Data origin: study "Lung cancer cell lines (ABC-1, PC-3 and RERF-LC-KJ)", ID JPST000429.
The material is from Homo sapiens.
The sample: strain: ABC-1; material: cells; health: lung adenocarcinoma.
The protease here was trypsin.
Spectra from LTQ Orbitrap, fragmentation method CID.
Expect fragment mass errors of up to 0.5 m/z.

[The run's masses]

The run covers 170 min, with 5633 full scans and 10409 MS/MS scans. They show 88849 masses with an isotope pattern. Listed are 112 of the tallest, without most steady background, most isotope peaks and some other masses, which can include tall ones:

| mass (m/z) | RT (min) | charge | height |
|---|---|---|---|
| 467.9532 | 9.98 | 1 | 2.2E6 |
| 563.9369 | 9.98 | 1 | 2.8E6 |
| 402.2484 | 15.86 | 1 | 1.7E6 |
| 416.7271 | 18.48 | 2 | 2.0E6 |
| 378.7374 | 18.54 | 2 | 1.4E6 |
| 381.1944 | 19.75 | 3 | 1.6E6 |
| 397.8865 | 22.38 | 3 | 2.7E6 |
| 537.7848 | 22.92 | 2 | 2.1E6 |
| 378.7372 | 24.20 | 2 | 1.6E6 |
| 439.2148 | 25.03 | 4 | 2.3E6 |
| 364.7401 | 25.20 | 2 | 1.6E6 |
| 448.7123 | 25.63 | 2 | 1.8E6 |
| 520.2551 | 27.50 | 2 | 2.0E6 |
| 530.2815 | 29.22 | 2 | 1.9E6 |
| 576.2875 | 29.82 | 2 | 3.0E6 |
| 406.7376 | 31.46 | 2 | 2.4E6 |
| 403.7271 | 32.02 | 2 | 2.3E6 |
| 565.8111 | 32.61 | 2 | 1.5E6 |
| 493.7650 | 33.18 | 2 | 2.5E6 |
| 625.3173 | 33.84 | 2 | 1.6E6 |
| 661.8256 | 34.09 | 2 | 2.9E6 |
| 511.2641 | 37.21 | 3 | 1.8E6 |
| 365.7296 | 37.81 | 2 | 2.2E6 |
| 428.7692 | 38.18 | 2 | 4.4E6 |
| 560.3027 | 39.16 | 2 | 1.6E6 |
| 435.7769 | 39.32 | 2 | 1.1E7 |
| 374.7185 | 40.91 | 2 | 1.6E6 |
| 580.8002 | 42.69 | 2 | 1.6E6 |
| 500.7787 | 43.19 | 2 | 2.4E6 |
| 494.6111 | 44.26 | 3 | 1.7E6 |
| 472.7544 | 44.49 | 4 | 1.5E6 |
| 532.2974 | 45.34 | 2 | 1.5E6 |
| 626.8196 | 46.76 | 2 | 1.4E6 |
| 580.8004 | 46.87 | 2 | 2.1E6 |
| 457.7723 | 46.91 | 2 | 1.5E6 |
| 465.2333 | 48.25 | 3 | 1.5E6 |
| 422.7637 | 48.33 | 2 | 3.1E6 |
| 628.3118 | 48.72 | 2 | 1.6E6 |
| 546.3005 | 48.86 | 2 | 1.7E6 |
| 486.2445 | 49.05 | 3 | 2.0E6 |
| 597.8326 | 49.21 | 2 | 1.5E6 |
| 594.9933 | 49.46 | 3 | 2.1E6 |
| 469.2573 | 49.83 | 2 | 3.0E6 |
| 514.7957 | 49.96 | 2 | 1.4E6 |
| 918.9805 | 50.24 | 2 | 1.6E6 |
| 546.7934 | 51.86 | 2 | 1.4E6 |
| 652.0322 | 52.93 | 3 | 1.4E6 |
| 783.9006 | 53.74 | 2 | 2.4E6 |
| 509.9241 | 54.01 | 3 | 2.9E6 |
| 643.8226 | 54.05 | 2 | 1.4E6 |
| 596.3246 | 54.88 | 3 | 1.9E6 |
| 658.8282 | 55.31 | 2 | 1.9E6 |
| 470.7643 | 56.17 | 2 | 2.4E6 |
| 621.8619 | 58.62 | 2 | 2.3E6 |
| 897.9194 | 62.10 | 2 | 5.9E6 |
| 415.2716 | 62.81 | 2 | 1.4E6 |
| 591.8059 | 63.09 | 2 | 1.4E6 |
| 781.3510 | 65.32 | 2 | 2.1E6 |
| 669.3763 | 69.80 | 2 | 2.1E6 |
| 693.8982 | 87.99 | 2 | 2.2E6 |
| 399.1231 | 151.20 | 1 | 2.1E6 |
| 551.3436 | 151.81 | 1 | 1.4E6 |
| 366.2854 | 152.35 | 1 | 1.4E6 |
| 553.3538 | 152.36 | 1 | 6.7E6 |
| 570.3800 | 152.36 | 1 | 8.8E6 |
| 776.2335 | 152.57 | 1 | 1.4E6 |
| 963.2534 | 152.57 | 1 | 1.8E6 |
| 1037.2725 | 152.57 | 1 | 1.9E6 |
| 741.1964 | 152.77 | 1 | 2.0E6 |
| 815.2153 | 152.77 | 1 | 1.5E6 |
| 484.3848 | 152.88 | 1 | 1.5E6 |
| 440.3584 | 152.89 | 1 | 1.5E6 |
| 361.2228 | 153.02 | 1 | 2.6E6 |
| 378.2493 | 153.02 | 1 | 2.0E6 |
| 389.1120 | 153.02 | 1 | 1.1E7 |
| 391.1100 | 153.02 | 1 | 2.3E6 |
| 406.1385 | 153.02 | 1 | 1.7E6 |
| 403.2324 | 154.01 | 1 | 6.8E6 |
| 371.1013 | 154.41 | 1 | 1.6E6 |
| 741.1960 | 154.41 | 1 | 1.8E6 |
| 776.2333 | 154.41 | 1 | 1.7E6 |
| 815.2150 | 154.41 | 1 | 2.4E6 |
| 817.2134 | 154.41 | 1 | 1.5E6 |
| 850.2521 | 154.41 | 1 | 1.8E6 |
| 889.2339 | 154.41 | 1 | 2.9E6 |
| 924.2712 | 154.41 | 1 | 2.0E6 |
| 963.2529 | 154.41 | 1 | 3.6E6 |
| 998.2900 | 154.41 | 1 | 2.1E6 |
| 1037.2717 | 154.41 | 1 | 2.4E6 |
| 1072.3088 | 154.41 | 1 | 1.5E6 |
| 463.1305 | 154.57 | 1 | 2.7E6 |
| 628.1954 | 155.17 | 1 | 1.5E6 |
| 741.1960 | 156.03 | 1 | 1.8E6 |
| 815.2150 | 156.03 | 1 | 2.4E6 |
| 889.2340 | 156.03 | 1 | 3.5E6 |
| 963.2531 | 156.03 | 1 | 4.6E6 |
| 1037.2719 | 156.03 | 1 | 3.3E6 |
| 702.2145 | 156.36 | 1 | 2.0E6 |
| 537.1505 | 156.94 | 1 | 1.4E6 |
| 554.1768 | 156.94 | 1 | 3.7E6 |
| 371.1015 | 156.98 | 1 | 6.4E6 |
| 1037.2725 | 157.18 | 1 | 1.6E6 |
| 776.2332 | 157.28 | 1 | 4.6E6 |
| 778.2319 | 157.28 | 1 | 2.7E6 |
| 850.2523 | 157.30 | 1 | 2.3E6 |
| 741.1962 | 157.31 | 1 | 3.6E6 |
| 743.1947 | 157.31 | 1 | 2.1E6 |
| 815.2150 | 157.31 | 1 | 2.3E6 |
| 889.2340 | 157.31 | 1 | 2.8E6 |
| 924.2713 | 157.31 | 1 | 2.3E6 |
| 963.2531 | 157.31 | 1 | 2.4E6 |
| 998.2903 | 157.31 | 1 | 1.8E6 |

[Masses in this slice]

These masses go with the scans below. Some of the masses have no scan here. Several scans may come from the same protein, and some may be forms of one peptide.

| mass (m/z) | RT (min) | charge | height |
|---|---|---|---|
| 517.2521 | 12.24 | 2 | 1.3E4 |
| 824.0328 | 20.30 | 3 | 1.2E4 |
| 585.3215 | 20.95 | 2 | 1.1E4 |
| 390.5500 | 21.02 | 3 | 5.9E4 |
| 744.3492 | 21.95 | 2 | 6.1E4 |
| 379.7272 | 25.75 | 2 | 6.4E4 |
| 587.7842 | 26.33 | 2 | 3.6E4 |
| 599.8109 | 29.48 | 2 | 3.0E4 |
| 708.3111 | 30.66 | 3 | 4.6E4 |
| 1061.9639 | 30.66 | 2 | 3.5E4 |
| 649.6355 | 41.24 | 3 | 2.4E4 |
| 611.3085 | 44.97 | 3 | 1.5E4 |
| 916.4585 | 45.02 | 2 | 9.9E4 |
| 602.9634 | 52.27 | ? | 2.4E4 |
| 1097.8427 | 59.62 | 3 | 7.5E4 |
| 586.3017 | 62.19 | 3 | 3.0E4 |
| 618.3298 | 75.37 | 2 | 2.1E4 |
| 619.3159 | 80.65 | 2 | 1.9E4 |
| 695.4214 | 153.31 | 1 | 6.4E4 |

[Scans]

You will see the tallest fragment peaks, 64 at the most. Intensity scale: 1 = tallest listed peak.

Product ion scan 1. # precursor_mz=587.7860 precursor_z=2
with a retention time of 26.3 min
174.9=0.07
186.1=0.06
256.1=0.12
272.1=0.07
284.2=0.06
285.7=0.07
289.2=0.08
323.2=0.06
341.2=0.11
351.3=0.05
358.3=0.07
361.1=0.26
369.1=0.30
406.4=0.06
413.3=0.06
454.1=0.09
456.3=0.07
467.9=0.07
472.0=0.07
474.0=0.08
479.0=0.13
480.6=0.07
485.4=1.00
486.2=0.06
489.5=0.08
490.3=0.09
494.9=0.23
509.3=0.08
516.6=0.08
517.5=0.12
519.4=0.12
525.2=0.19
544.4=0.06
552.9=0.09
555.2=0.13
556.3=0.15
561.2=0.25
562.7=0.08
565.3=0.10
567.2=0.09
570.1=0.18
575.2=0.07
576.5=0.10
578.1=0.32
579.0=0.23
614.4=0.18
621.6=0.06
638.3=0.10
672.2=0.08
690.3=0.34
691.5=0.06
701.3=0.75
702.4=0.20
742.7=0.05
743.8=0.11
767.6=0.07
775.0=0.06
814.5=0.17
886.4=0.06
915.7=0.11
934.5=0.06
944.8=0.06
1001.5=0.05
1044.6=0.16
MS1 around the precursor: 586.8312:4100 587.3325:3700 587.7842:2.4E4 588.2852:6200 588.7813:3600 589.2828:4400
Assigned peaks:
mz,ion
272.1,y2-NH3
289.2,y2
351.3,y6++
361.1,b4
456.3,b5-H2O
485.4,y4
486.2,y4 13C
561.2,b6
614.4,y5
672.2,b7-H2O
690.3,b7
701.3,y6
702.4,y6 13C
814.5,y7
886.4,b9
Peptide matches:
1. AADCISEPVNR [highly likely]

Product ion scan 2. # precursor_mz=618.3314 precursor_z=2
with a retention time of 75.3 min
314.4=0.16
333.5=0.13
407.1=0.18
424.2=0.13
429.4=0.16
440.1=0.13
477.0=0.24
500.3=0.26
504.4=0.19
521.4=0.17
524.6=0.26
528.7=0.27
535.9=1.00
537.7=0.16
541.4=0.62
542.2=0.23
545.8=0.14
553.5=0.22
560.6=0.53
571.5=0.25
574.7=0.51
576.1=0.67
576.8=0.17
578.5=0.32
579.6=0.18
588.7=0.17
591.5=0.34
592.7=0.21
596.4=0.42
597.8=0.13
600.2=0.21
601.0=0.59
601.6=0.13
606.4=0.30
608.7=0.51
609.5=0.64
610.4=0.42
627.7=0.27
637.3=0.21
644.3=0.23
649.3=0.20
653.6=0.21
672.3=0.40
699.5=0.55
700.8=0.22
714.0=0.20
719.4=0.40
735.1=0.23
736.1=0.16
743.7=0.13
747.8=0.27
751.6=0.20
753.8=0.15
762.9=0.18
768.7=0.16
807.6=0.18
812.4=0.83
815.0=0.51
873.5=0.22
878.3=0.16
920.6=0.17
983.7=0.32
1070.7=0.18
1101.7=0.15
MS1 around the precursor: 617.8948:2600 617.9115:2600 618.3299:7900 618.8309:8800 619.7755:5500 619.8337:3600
Assigned peaks:
mz,ion
424.2,y4
429.4,b4
500.3,b5
553.5,b6-H2O
571.5,b6
609.5,precursor-H2O++
699.5,b7
807.6,y8
812.4,b8
878.3,y9
983.7,b10
1070.7,b11
Peptide matches:
1. LPFAAAQIGNSF [almost certain]

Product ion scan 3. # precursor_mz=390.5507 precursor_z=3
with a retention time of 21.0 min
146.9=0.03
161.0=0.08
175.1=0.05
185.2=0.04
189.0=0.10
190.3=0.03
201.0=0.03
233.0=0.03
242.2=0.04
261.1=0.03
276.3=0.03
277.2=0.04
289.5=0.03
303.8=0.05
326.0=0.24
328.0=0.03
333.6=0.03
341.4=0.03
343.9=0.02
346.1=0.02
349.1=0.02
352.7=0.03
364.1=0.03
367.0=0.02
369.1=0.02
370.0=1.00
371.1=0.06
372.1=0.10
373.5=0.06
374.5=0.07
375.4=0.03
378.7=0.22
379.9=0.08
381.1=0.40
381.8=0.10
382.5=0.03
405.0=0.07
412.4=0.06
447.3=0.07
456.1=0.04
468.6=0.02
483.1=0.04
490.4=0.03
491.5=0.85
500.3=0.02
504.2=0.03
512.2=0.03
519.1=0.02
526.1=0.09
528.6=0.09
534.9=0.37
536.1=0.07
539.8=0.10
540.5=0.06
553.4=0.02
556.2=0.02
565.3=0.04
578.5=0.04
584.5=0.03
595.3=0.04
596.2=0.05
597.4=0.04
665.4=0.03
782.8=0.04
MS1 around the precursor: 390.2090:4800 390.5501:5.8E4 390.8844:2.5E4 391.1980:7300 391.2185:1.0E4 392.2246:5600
Assigned peaks:
mz,ion
161.0,a2
189.0,b2
370.0,b4-H2O
483.1,y5
491.5,y10++
526.1,y11-H2O++ or y11-NH3++
534.9,y11++
596.2,y6
Peptide matches:
1. TSAQVSLAAGHK [almost certain]

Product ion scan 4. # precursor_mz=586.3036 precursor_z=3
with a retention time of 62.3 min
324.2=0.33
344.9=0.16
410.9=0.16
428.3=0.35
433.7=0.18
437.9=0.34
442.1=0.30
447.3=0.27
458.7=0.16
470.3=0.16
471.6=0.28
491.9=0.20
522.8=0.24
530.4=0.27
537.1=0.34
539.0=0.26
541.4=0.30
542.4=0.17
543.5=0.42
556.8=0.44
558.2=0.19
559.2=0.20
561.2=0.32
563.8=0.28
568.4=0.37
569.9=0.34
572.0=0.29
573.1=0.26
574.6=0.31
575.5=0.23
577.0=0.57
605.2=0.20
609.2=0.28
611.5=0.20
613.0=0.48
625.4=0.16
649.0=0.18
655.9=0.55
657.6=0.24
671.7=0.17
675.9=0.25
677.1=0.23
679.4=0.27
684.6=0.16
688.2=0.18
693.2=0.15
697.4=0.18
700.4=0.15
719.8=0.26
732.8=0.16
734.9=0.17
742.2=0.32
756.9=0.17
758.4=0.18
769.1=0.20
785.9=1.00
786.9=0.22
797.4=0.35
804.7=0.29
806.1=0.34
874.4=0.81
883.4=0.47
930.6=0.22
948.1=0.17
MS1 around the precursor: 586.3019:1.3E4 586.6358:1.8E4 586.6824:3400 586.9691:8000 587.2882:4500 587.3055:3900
Assigned peaks:
mz,ion
437.9,b8++
442.1,y8++
541.4,b5
609.2,y11++
688.2,b6
785.9,y15++
806.1,b15++
874.4,b8
883.4,y8
Peptide matches:
1. WTPVGM[Oxidation]ADLVAPEQVK [less likely]
2. HFNALGGWGELQNSVK [less likely]

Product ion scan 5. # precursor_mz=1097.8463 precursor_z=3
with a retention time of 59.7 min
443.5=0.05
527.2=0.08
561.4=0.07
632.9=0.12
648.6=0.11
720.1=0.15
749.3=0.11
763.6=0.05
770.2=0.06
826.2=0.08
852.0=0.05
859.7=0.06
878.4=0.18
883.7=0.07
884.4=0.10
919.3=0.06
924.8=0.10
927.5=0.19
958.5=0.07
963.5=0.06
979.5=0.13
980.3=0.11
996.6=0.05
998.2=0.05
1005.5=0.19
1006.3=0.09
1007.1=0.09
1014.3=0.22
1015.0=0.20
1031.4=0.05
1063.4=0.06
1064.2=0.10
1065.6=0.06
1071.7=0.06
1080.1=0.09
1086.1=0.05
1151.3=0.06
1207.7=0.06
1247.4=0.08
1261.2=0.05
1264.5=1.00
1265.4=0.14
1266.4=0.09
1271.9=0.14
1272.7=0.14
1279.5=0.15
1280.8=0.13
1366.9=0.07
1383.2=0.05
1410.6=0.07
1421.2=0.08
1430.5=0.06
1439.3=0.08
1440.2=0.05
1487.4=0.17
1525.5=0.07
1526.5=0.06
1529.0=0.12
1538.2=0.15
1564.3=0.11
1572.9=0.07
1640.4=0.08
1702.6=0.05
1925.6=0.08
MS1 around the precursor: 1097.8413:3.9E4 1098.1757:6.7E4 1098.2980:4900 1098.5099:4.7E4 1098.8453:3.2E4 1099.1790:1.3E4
Assigned peaks:
mz,ion
527.2,b5
561.4,y5
632.9,y12++
749.3,y7
770.2,b7
826.2,b16++
878.4,y8
883.7,b17++
927.5,b18++
979.5,y9
1005.5,b19-H2O++
1007.1,y19++
1014.3,b19++
1207.7,b23++
1264.5,y12
1265.4,y12 13C
1271.9,b24++
1279.5,b12
1383.2,y26++
1421.2,b27-H2O++
1430.5,b27++
1487.4,b28++
1525.5,y14
1526.5,y14 13C
1564.3,b30-H2O++
Peptide matches:
1. KPADDQDPIDALSGDLDSC[+71.0371]PSTTETSQNTAK [highly likely]

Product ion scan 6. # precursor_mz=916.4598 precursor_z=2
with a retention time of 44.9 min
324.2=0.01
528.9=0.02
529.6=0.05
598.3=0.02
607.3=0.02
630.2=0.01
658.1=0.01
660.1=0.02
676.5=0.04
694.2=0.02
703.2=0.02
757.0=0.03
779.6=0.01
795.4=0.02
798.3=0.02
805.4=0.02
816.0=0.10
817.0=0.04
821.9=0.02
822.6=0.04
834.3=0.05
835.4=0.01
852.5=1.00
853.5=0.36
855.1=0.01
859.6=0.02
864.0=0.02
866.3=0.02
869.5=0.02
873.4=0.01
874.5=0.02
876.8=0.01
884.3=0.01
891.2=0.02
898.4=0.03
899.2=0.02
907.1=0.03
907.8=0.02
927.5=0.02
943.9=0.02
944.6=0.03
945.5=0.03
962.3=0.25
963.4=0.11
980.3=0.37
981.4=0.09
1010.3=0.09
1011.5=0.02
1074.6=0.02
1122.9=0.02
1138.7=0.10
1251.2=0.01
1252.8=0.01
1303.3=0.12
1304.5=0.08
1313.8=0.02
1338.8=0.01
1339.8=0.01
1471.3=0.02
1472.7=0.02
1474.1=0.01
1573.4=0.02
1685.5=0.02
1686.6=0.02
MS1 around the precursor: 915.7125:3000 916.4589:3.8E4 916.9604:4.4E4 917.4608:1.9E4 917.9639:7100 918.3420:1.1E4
Assigned peaks:
mz,ion
757.0,y14++
834.3,y8-H2O
852.5,y8
853.5,y8 13C
962.3,b9-H2O
980.3,b9
981.4,b9 13C
1010.3,y10
1011.5,y10 13C
1138.7,y11
1303.3,b12
1304.5,b12 13C
Peptide matches:
1. TSMC[+71.0371]SIQSAPPEPATLK [highly likely]

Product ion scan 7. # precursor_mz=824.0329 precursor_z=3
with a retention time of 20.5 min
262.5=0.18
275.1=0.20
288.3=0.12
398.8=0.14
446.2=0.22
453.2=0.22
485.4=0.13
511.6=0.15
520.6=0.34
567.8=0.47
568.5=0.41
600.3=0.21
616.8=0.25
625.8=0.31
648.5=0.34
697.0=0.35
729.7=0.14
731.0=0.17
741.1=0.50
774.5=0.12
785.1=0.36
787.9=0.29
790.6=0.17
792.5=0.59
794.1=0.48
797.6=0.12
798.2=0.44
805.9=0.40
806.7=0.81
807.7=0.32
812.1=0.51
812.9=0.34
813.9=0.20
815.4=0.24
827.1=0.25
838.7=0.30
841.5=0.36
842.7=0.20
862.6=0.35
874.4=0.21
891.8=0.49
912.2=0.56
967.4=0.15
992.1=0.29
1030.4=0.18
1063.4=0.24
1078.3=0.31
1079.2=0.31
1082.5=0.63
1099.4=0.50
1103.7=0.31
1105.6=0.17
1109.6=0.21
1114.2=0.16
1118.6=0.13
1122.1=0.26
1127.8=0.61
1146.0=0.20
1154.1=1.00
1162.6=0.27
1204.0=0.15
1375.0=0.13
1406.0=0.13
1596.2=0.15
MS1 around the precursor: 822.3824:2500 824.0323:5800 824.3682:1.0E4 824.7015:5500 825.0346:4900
Assigned peaks:
mz,ion
520.6,y4
568.5,b11++
648.5,y5 or b6
697.0,y12++
731.0,b14-H2O++
790.6,b15++
838.7,b16-H2O++
891.8,y7
912.2,y16++ or b17++
967.4,b18-H2O++ or y17-H2O++
1063.4,b19++
1127.8,y20++
1162.6,b21++
Peptide matches:
1. DTTSDKDDSLGSQQTNEQC[+71.0371]AQK [highly likely]

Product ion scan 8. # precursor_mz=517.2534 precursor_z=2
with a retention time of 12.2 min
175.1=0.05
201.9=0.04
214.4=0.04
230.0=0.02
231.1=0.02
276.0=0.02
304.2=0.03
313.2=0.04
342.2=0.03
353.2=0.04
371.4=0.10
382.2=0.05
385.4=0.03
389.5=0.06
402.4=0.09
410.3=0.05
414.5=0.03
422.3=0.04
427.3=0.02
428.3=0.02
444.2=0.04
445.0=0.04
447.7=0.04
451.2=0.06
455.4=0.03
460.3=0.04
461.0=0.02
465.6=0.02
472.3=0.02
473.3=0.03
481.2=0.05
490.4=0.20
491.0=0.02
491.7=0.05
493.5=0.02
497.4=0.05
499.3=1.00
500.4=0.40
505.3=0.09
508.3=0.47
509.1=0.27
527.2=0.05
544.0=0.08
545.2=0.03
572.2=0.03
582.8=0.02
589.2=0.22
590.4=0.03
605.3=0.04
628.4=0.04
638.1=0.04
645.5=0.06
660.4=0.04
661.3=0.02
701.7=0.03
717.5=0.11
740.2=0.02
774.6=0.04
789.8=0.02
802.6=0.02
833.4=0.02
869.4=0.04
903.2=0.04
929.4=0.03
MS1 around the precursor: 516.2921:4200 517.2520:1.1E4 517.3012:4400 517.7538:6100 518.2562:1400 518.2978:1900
Assigned peaks:
mz,ion
371.4,y3-H2O
389.5,y3
427.3,b5-H2O
428.3,b5-NH3
472.3,y4-H2O
473.3,y4-NH3
490.4,y4
508.3,precursor-H2O++
589.2,y5
590.4,y5 13C
628.4,b7-NH3
717.5,y7
869.4,b9-H2O
Peptide matches:
1. NSDGAVTQNK [almost certain]

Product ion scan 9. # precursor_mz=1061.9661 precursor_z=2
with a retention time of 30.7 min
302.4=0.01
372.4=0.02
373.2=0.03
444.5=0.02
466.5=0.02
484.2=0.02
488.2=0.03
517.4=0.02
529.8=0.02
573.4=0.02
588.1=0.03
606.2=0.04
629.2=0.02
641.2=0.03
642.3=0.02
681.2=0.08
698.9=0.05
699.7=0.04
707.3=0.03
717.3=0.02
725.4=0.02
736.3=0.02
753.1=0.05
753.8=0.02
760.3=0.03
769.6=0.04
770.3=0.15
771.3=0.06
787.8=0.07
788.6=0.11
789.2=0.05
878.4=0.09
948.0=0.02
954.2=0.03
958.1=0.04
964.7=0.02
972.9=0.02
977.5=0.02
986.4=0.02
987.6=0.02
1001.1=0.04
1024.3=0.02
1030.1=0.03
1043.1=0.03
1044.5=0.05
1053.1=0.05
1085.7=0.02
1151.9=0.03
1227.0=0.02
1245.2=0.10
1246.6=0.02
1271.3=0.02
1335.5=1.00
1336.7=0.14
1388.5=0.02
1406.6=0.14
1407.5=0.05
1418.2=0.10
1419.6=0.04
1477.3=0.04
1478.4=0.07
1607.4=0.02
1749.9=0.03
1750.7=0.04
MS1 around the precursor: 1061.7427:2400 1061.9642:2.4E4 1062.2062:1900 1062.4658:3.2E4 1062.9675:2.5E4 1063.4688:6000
Assigned peaks:
mz,ion
373.2,y3
488.2,y4
517.4,b5
629.2,b6-NH3
717.3,b7
760.3,a8
770.3,b8-H2O
788.6,b8
878.4,y8
977.5,y9
1053.1,precursor-H2O++
1245.2,b12
1335.5,y12
1336.7,y12 13C
1406.6,y13
1407.5,y13 13C
1750.7,b17
Peptide matches:
1. SQEATEAAPSC[+71.0371]VGDM[+15.9949]ADTPR [highly likely]

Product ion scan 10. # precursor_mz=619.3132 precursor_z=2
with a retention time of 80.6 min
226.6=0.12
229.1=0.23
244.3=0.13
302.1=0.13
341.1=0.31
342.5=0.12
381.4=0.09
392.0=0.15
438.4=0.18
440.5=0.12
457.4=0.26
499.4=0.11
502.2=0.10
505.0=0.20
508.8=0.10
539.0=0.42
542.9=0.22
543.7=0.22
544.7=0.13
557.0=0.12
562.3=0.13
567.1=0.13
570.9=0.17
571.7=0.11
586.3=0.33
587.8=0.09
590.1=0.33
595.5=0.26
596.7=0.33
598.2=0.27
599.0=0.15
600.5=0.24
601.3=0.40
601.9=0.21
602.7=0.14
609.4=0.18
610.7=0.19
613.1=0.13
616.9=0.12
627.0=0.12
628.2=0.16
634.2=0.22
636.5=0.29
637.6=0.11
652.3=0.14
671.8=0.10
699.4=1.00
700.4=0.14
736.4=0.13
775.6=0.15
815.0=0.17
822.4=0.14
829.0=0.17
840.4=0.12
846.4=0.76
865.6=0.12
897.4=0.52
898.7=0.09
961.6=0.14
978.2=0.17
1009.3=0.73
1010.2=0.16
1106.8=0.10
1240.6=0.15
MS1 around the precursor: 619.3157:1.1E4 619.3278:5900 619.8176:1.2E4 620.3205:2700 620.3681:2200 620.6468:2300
Assigned peaks:
mz,ion
229.1,b2
341.1,y5-H2O++
392.0,b3
586.3,y4
634.2,b5-H2O
652.3,b5
699.4,y5
700.4,y5 13C
846.4,y6
Peptide matches:
1. IDYFLEYFK [almost certain]

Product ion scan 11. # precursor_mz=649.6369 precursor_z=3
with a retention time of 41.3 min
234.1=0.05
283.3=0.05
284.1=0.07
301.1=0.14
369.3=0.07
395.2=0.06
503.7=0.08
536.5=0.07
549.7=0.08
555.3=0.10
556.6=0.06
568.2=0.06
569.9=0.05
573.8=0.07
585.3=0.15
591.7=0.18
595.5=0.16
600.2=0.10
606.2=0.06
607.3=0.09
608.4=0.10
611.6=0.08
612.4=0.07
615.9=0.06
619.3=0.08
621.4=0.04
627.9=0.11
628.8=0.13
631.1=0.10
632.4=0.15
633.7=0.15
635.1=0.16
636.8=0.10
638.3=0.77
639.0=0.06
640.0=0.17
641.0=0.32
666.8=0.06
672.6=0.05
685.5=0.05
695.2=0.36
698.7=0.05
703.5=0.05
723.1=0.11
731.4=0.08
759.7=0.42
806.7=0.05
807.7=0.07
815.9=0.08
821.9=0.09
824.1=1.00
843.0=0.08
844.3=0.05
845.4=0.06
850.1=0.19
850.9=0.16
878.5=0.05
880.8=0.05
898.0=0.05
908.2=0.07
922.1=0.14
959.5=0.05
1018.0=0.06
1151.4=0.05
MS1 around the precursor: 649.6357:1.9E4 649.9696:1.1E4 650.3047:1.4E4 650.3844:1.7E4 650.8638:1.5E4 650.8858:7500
Assigned peaks: nothing assigned
Peptide matches: none found

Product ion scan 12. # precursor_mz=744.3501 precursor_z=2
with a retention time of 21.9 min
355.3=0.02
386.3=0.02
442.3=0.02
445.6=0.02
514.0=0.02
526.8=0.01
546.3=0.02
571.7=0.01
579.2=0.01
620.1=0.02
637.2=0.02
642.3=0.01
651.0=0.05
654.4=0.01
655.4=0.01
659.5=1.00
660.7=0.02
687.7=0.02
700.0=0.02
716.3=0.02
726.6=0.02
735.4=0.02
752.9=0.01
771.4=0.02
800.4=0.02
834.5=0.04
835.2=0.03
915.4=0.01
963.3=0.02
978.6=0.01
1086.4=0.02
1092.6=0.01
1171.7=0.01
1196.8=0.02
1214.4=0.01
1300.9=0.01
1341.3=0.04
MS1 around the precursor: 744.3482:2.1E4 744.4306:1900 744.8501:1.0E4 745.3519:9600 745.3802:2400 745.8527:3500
Assigned peaks:
mz,ion
637.2,b6-NH3
659.5,y10++
834.5,y6
1341.3,b11
Peptide matches:
1. GLPEQEC[+71.0371]EQQQK [highly likely]

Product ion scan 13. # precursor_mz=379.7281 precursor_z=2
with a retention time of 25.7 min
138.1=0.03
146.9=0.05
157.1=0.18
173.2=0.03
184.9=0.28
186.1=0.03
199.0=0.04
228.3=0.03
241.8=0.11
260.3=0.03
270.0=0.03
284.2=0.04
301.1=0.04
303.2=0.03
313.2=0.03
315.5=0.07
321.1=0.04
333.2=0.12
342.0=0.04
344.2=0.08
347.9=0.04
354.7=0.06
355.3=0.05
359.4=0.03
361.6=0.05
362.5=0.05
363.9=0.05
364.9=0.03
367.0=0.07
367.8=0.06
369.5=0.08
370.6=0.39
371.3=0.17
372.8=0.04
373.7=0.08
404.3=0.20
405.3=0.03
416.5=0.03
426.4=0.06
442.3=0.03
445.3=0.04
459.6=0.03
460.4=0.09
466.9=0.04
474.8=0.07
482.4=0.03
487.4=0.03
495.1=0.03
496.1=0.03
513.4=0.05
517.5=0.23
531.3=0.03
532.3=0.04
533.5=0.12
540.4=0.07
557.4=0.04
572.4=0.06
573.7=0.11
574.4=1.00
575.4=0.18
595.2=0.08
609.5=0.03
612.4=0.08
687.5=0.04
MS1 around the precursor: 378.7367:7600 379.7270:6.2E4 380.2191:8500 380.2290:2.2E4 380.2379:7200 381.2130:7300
Assigned peaks:
mz,ion
157.1,a2
333.2,y3
355.3,b4
370.6,precursor-H2O++
404.3,y4
405.3,y4 13C
426.4,b5
517.5,y5
574.4,y6
575.4,y6 13C
612.4,b7
Peptide matches:
1. LAGLAADK [more likely than not]
2. LAGLEQK [less likely]
3. ALNEALK [less likely]

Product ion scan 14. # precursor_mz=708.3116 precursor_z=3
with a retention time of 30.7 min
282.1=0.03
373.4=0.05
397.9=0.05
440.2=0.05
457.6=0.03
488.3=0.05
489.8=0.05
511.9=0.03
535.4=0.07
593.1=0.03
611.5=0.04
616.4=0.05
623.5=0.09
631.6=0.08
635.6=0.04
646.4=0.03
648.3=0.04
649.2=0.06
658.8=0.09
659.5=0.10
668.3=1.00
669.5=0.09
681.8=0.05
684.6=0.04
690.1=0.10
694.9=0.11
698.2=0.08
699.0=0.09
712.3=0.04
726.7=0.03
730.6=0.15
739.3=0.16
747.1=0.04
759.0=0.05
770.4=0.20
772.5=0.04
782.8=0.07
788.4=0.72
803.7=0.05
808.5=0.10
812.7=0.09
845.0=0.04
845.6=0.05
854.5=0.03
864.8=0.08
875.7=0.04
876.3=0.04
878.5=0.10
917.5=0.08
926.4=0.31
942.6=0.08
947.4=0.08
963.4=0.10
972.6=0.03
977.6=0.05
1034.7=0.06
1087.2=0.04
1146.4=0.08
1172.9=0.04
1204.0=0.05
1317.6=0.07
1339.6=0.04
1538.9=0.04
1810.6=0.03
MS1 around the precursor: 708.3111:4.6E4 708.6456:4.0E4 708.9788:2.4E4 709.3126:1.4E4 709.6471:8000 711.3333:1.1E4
The same neutral mass as scan 9, at another charge and at about the same time. Shared peaks include that scan's b8, y3, y4, y8 and y9.
Assigned peaks:
mz,ion
373.4,y3
488.3,y4
623.5,b12++
646.4,b6
659.5,y12-H2O++
668.3,y12++
694.9,y13-H2O++
730.6,y14-H2O++
739.3,y14++
770.4,b8-H2O
782.8,b15++
788.4,b8
803.7,y15++
854.5,y16++
878.5,y8
917.5,b18-H2O++
926.4,b18++
972.6,b10
977.6,y9
1146.4,b11
1317.6,y12-H2O
Peptide matches:
1. SQEATEAAPSC[+71.0371]VGDM[+15.9949]ADTPR [highly likely]

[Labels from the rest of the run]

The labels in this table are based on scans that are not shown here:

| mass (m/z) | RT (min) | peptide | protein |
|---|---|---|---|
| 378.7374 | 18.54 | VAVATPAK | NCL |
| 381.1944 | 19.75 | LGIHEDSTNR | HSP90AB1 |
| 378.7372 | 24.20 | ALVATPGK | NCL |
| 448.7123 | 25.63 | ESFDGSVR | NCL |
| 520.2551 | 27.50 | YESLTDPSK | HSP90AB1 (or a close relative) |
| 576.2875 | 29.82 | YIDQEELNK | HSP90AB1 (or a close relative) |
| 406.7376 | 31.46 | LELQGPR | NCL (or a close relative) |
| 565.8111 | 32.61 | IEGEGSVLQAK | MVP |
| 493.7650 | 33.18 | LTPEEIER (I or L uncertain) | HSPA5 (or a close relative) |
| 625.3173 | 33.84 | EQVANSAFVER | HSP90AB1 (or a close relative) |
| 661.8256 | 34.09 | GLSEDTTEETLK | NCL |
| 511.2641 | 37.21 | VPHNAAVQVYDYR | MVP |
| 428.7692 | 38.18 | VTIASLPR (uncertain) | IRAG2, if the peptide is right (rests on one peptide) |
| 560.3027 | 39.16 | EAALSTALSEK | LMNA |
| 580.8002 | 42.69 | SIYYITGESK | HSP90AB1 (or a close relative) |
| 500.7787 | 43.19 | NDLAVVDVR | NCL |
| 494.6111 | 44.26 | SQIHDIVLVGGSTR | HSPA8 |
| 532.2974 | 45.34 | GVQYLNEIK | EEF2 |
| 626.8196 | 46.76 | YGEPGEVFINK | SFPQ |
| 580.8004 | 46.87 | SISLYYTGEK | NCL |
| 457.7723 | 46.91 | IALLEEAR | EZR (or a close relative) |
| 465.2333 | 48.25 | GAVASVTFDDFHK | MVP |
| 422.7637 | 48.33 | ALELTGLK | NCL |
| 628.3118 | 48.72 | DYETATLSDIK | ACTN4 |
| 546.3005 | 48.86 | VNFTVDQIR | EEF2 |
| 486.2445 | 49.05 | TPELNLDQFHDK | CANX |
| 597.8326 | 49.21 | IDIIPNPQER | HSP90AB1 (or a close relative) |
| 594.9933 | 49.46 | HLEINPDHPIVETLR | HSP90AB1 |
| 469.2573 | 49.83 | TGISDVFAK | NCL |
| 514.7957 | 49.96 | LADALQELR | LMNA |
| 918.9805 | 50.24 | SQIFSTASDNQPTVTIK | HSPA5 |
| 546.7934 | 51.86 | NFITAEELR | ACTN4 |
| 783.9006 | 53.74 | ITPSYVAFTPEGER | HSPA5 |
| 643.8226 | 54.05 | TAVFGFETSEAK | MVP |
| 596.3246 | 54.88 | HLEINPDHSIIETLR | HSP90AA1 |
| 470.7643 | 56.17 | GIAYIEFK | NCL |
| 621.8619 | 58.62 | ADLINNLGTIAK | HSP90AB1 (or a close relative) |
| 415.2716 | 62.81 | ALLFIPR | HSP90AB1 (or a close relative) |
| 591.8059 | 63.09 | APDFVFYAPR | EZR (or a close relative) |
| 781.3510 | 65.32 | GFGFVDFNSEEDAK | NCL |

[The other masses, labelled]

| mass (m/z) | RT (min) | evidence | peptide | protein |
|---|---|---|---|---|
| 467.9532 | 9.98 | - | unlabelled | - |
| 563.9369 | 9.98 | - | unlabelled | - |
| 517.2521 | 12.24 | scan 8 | NSDGAVTQNK | PTPN12 |
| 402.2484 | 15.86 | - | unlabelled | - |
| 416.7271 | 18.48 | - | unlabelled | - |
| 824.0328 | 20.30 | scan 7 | DTTSDKDDSLGSQQTNEQC[+71.0371]AQK | SP100 |
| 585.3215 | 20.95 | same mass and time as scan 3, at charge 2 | TSAQVSLAAGHK | VWA5A |
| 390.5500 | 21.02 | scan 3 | TSAQVSLAAGHK | VWA5A |
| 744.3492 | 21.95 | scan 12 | GLPEQEC[+71.0371]EQQQK | IVL |
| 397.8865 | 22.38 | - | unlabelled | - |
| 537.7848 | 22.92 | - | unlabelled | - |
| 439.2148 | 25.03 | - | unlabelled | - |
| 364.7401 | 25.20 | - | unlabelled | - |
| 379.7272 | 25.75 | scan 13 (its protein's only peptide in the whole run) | LAGLAADK (uncertain) | FEZF2, if the peptide is right (rests on one peptide) |
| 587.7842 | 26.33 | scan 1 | AADCISEPVNR | GPD2 |
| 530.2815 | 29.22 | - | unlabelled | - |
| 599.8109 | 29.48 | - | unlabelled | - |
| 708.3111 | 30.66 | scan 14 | SQEATEAAPSC[+71.0371]VGDM[+15.9949]ADTPR | SEPTIN9 |
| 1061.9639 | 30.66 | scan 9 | SQEATEAAPSC[+71.0371]VGDM[+15.9949]ADTPR | SEPTIN9 |
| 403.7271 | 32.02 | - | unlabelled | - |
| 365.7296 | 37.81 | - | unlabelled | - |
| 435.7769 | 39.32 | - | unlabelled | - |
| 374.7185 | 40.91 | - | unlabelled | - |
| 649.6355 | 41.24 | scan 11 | unlabelled | - |
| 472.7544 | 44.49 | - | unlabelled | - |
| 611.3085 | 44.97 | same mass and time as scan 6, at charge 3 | TSMC[+71.0371]SIQSAPPEPATLK | CAST |
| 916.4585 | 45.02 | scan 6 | TSMC[+71.0371]SIQSAPPEPATLK | CAST |
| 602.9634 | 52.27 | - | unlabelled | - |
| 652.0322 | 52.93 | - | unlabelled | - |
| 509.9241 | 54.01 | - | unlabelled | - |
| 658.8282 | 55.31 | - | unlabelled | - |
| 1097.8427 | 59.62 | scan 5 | KPADDQDPIDALSGDLDSC[+71.0371]PSTTETSQNTAK | CAST |
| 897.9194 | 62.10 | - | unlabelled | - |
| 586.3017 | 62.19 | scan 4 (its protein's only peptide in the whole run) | WTPVGM[Oxidation]ADLVAPEQVK (only a guess) | GAK, if the peptide is right (rests on one peptide) |
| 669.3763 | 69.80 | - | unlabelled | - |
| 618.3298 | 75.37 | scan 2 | LPFAAAQIGNSF | GARS1 |
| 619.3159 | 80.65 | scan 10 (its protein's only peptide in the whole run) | IDYFLEYFK | MACC1 (rests on one peptide) |
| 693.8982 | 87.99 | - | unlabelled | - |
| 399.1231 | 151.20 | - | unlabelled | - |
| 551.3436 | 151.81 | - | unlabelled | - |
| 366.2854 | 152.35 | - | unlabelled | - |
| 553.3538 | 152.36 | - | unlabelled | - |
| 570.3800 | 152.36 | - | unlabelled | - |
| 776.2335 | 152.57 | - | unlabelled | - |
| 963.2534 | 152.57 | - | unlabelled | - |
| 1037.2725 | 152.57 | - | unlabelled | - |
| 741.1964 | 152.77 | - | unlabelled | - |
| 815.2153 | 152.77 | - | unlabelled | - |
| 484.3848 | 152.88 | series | likely a PEG-type polymer or detergent, one of a series 44.026 Da apart in neutral mass | - |
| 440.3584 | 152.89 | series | likely a PEG-type polymer or detergent, one of a series 44.026 Da apart in neutral mass | - |
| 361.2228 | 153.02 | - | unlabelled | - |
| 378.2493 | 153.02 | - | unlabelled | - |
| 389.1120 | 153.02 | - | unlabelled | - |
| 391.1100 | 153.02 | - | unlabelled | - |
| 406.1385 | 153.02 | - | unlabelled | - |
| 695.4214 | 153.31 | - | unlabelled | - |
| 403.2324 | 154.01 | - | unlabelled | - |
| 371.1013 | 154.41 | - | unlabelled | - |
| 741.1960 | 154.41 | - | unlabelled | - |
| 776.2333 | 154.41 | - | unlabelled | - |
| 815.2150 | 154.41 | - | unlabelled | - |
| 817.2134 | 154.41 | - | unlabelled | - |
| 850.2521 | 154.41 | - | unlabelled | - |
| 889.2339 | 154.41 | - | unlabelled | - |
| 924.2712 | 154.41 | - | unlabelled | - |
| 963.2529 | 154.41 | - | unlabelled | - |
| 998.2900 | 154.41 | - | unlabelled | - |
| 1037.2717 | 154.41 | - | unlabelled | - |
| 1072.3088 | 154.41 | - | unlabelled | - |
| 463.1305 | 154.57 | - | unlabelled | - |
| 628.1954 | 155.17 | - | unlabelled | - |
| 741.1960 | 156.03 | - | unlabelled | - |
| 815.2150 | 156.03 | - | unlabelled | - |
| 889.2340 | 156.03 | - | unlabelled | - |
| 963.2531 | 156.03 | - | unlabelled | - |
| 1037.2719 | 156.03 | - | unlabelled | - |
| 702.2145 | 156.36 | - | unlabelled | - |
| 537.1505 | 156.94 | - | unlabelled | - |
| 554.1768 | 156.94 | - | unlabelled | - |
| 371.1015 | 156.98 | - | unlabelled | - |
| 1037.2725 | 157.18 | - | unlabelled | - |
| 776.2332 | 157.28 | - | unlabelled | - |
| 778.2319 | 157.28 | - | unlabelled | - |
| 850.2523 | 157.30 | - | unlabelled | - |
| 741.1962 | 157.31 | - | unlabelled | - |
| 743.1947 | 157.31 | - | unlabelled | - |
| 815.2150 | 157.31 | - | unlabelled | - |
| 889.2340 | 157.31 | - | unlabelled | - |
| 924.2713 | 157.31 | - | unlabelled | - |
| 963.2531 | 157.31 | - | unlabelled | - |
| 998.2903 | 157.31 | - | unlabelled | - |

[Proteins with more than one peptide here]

- Scans 5 and 6: 2 peptides of Calpastatin (CAST, P20810). These scans cover residues 410-426 and 643-673 of its 708 residues.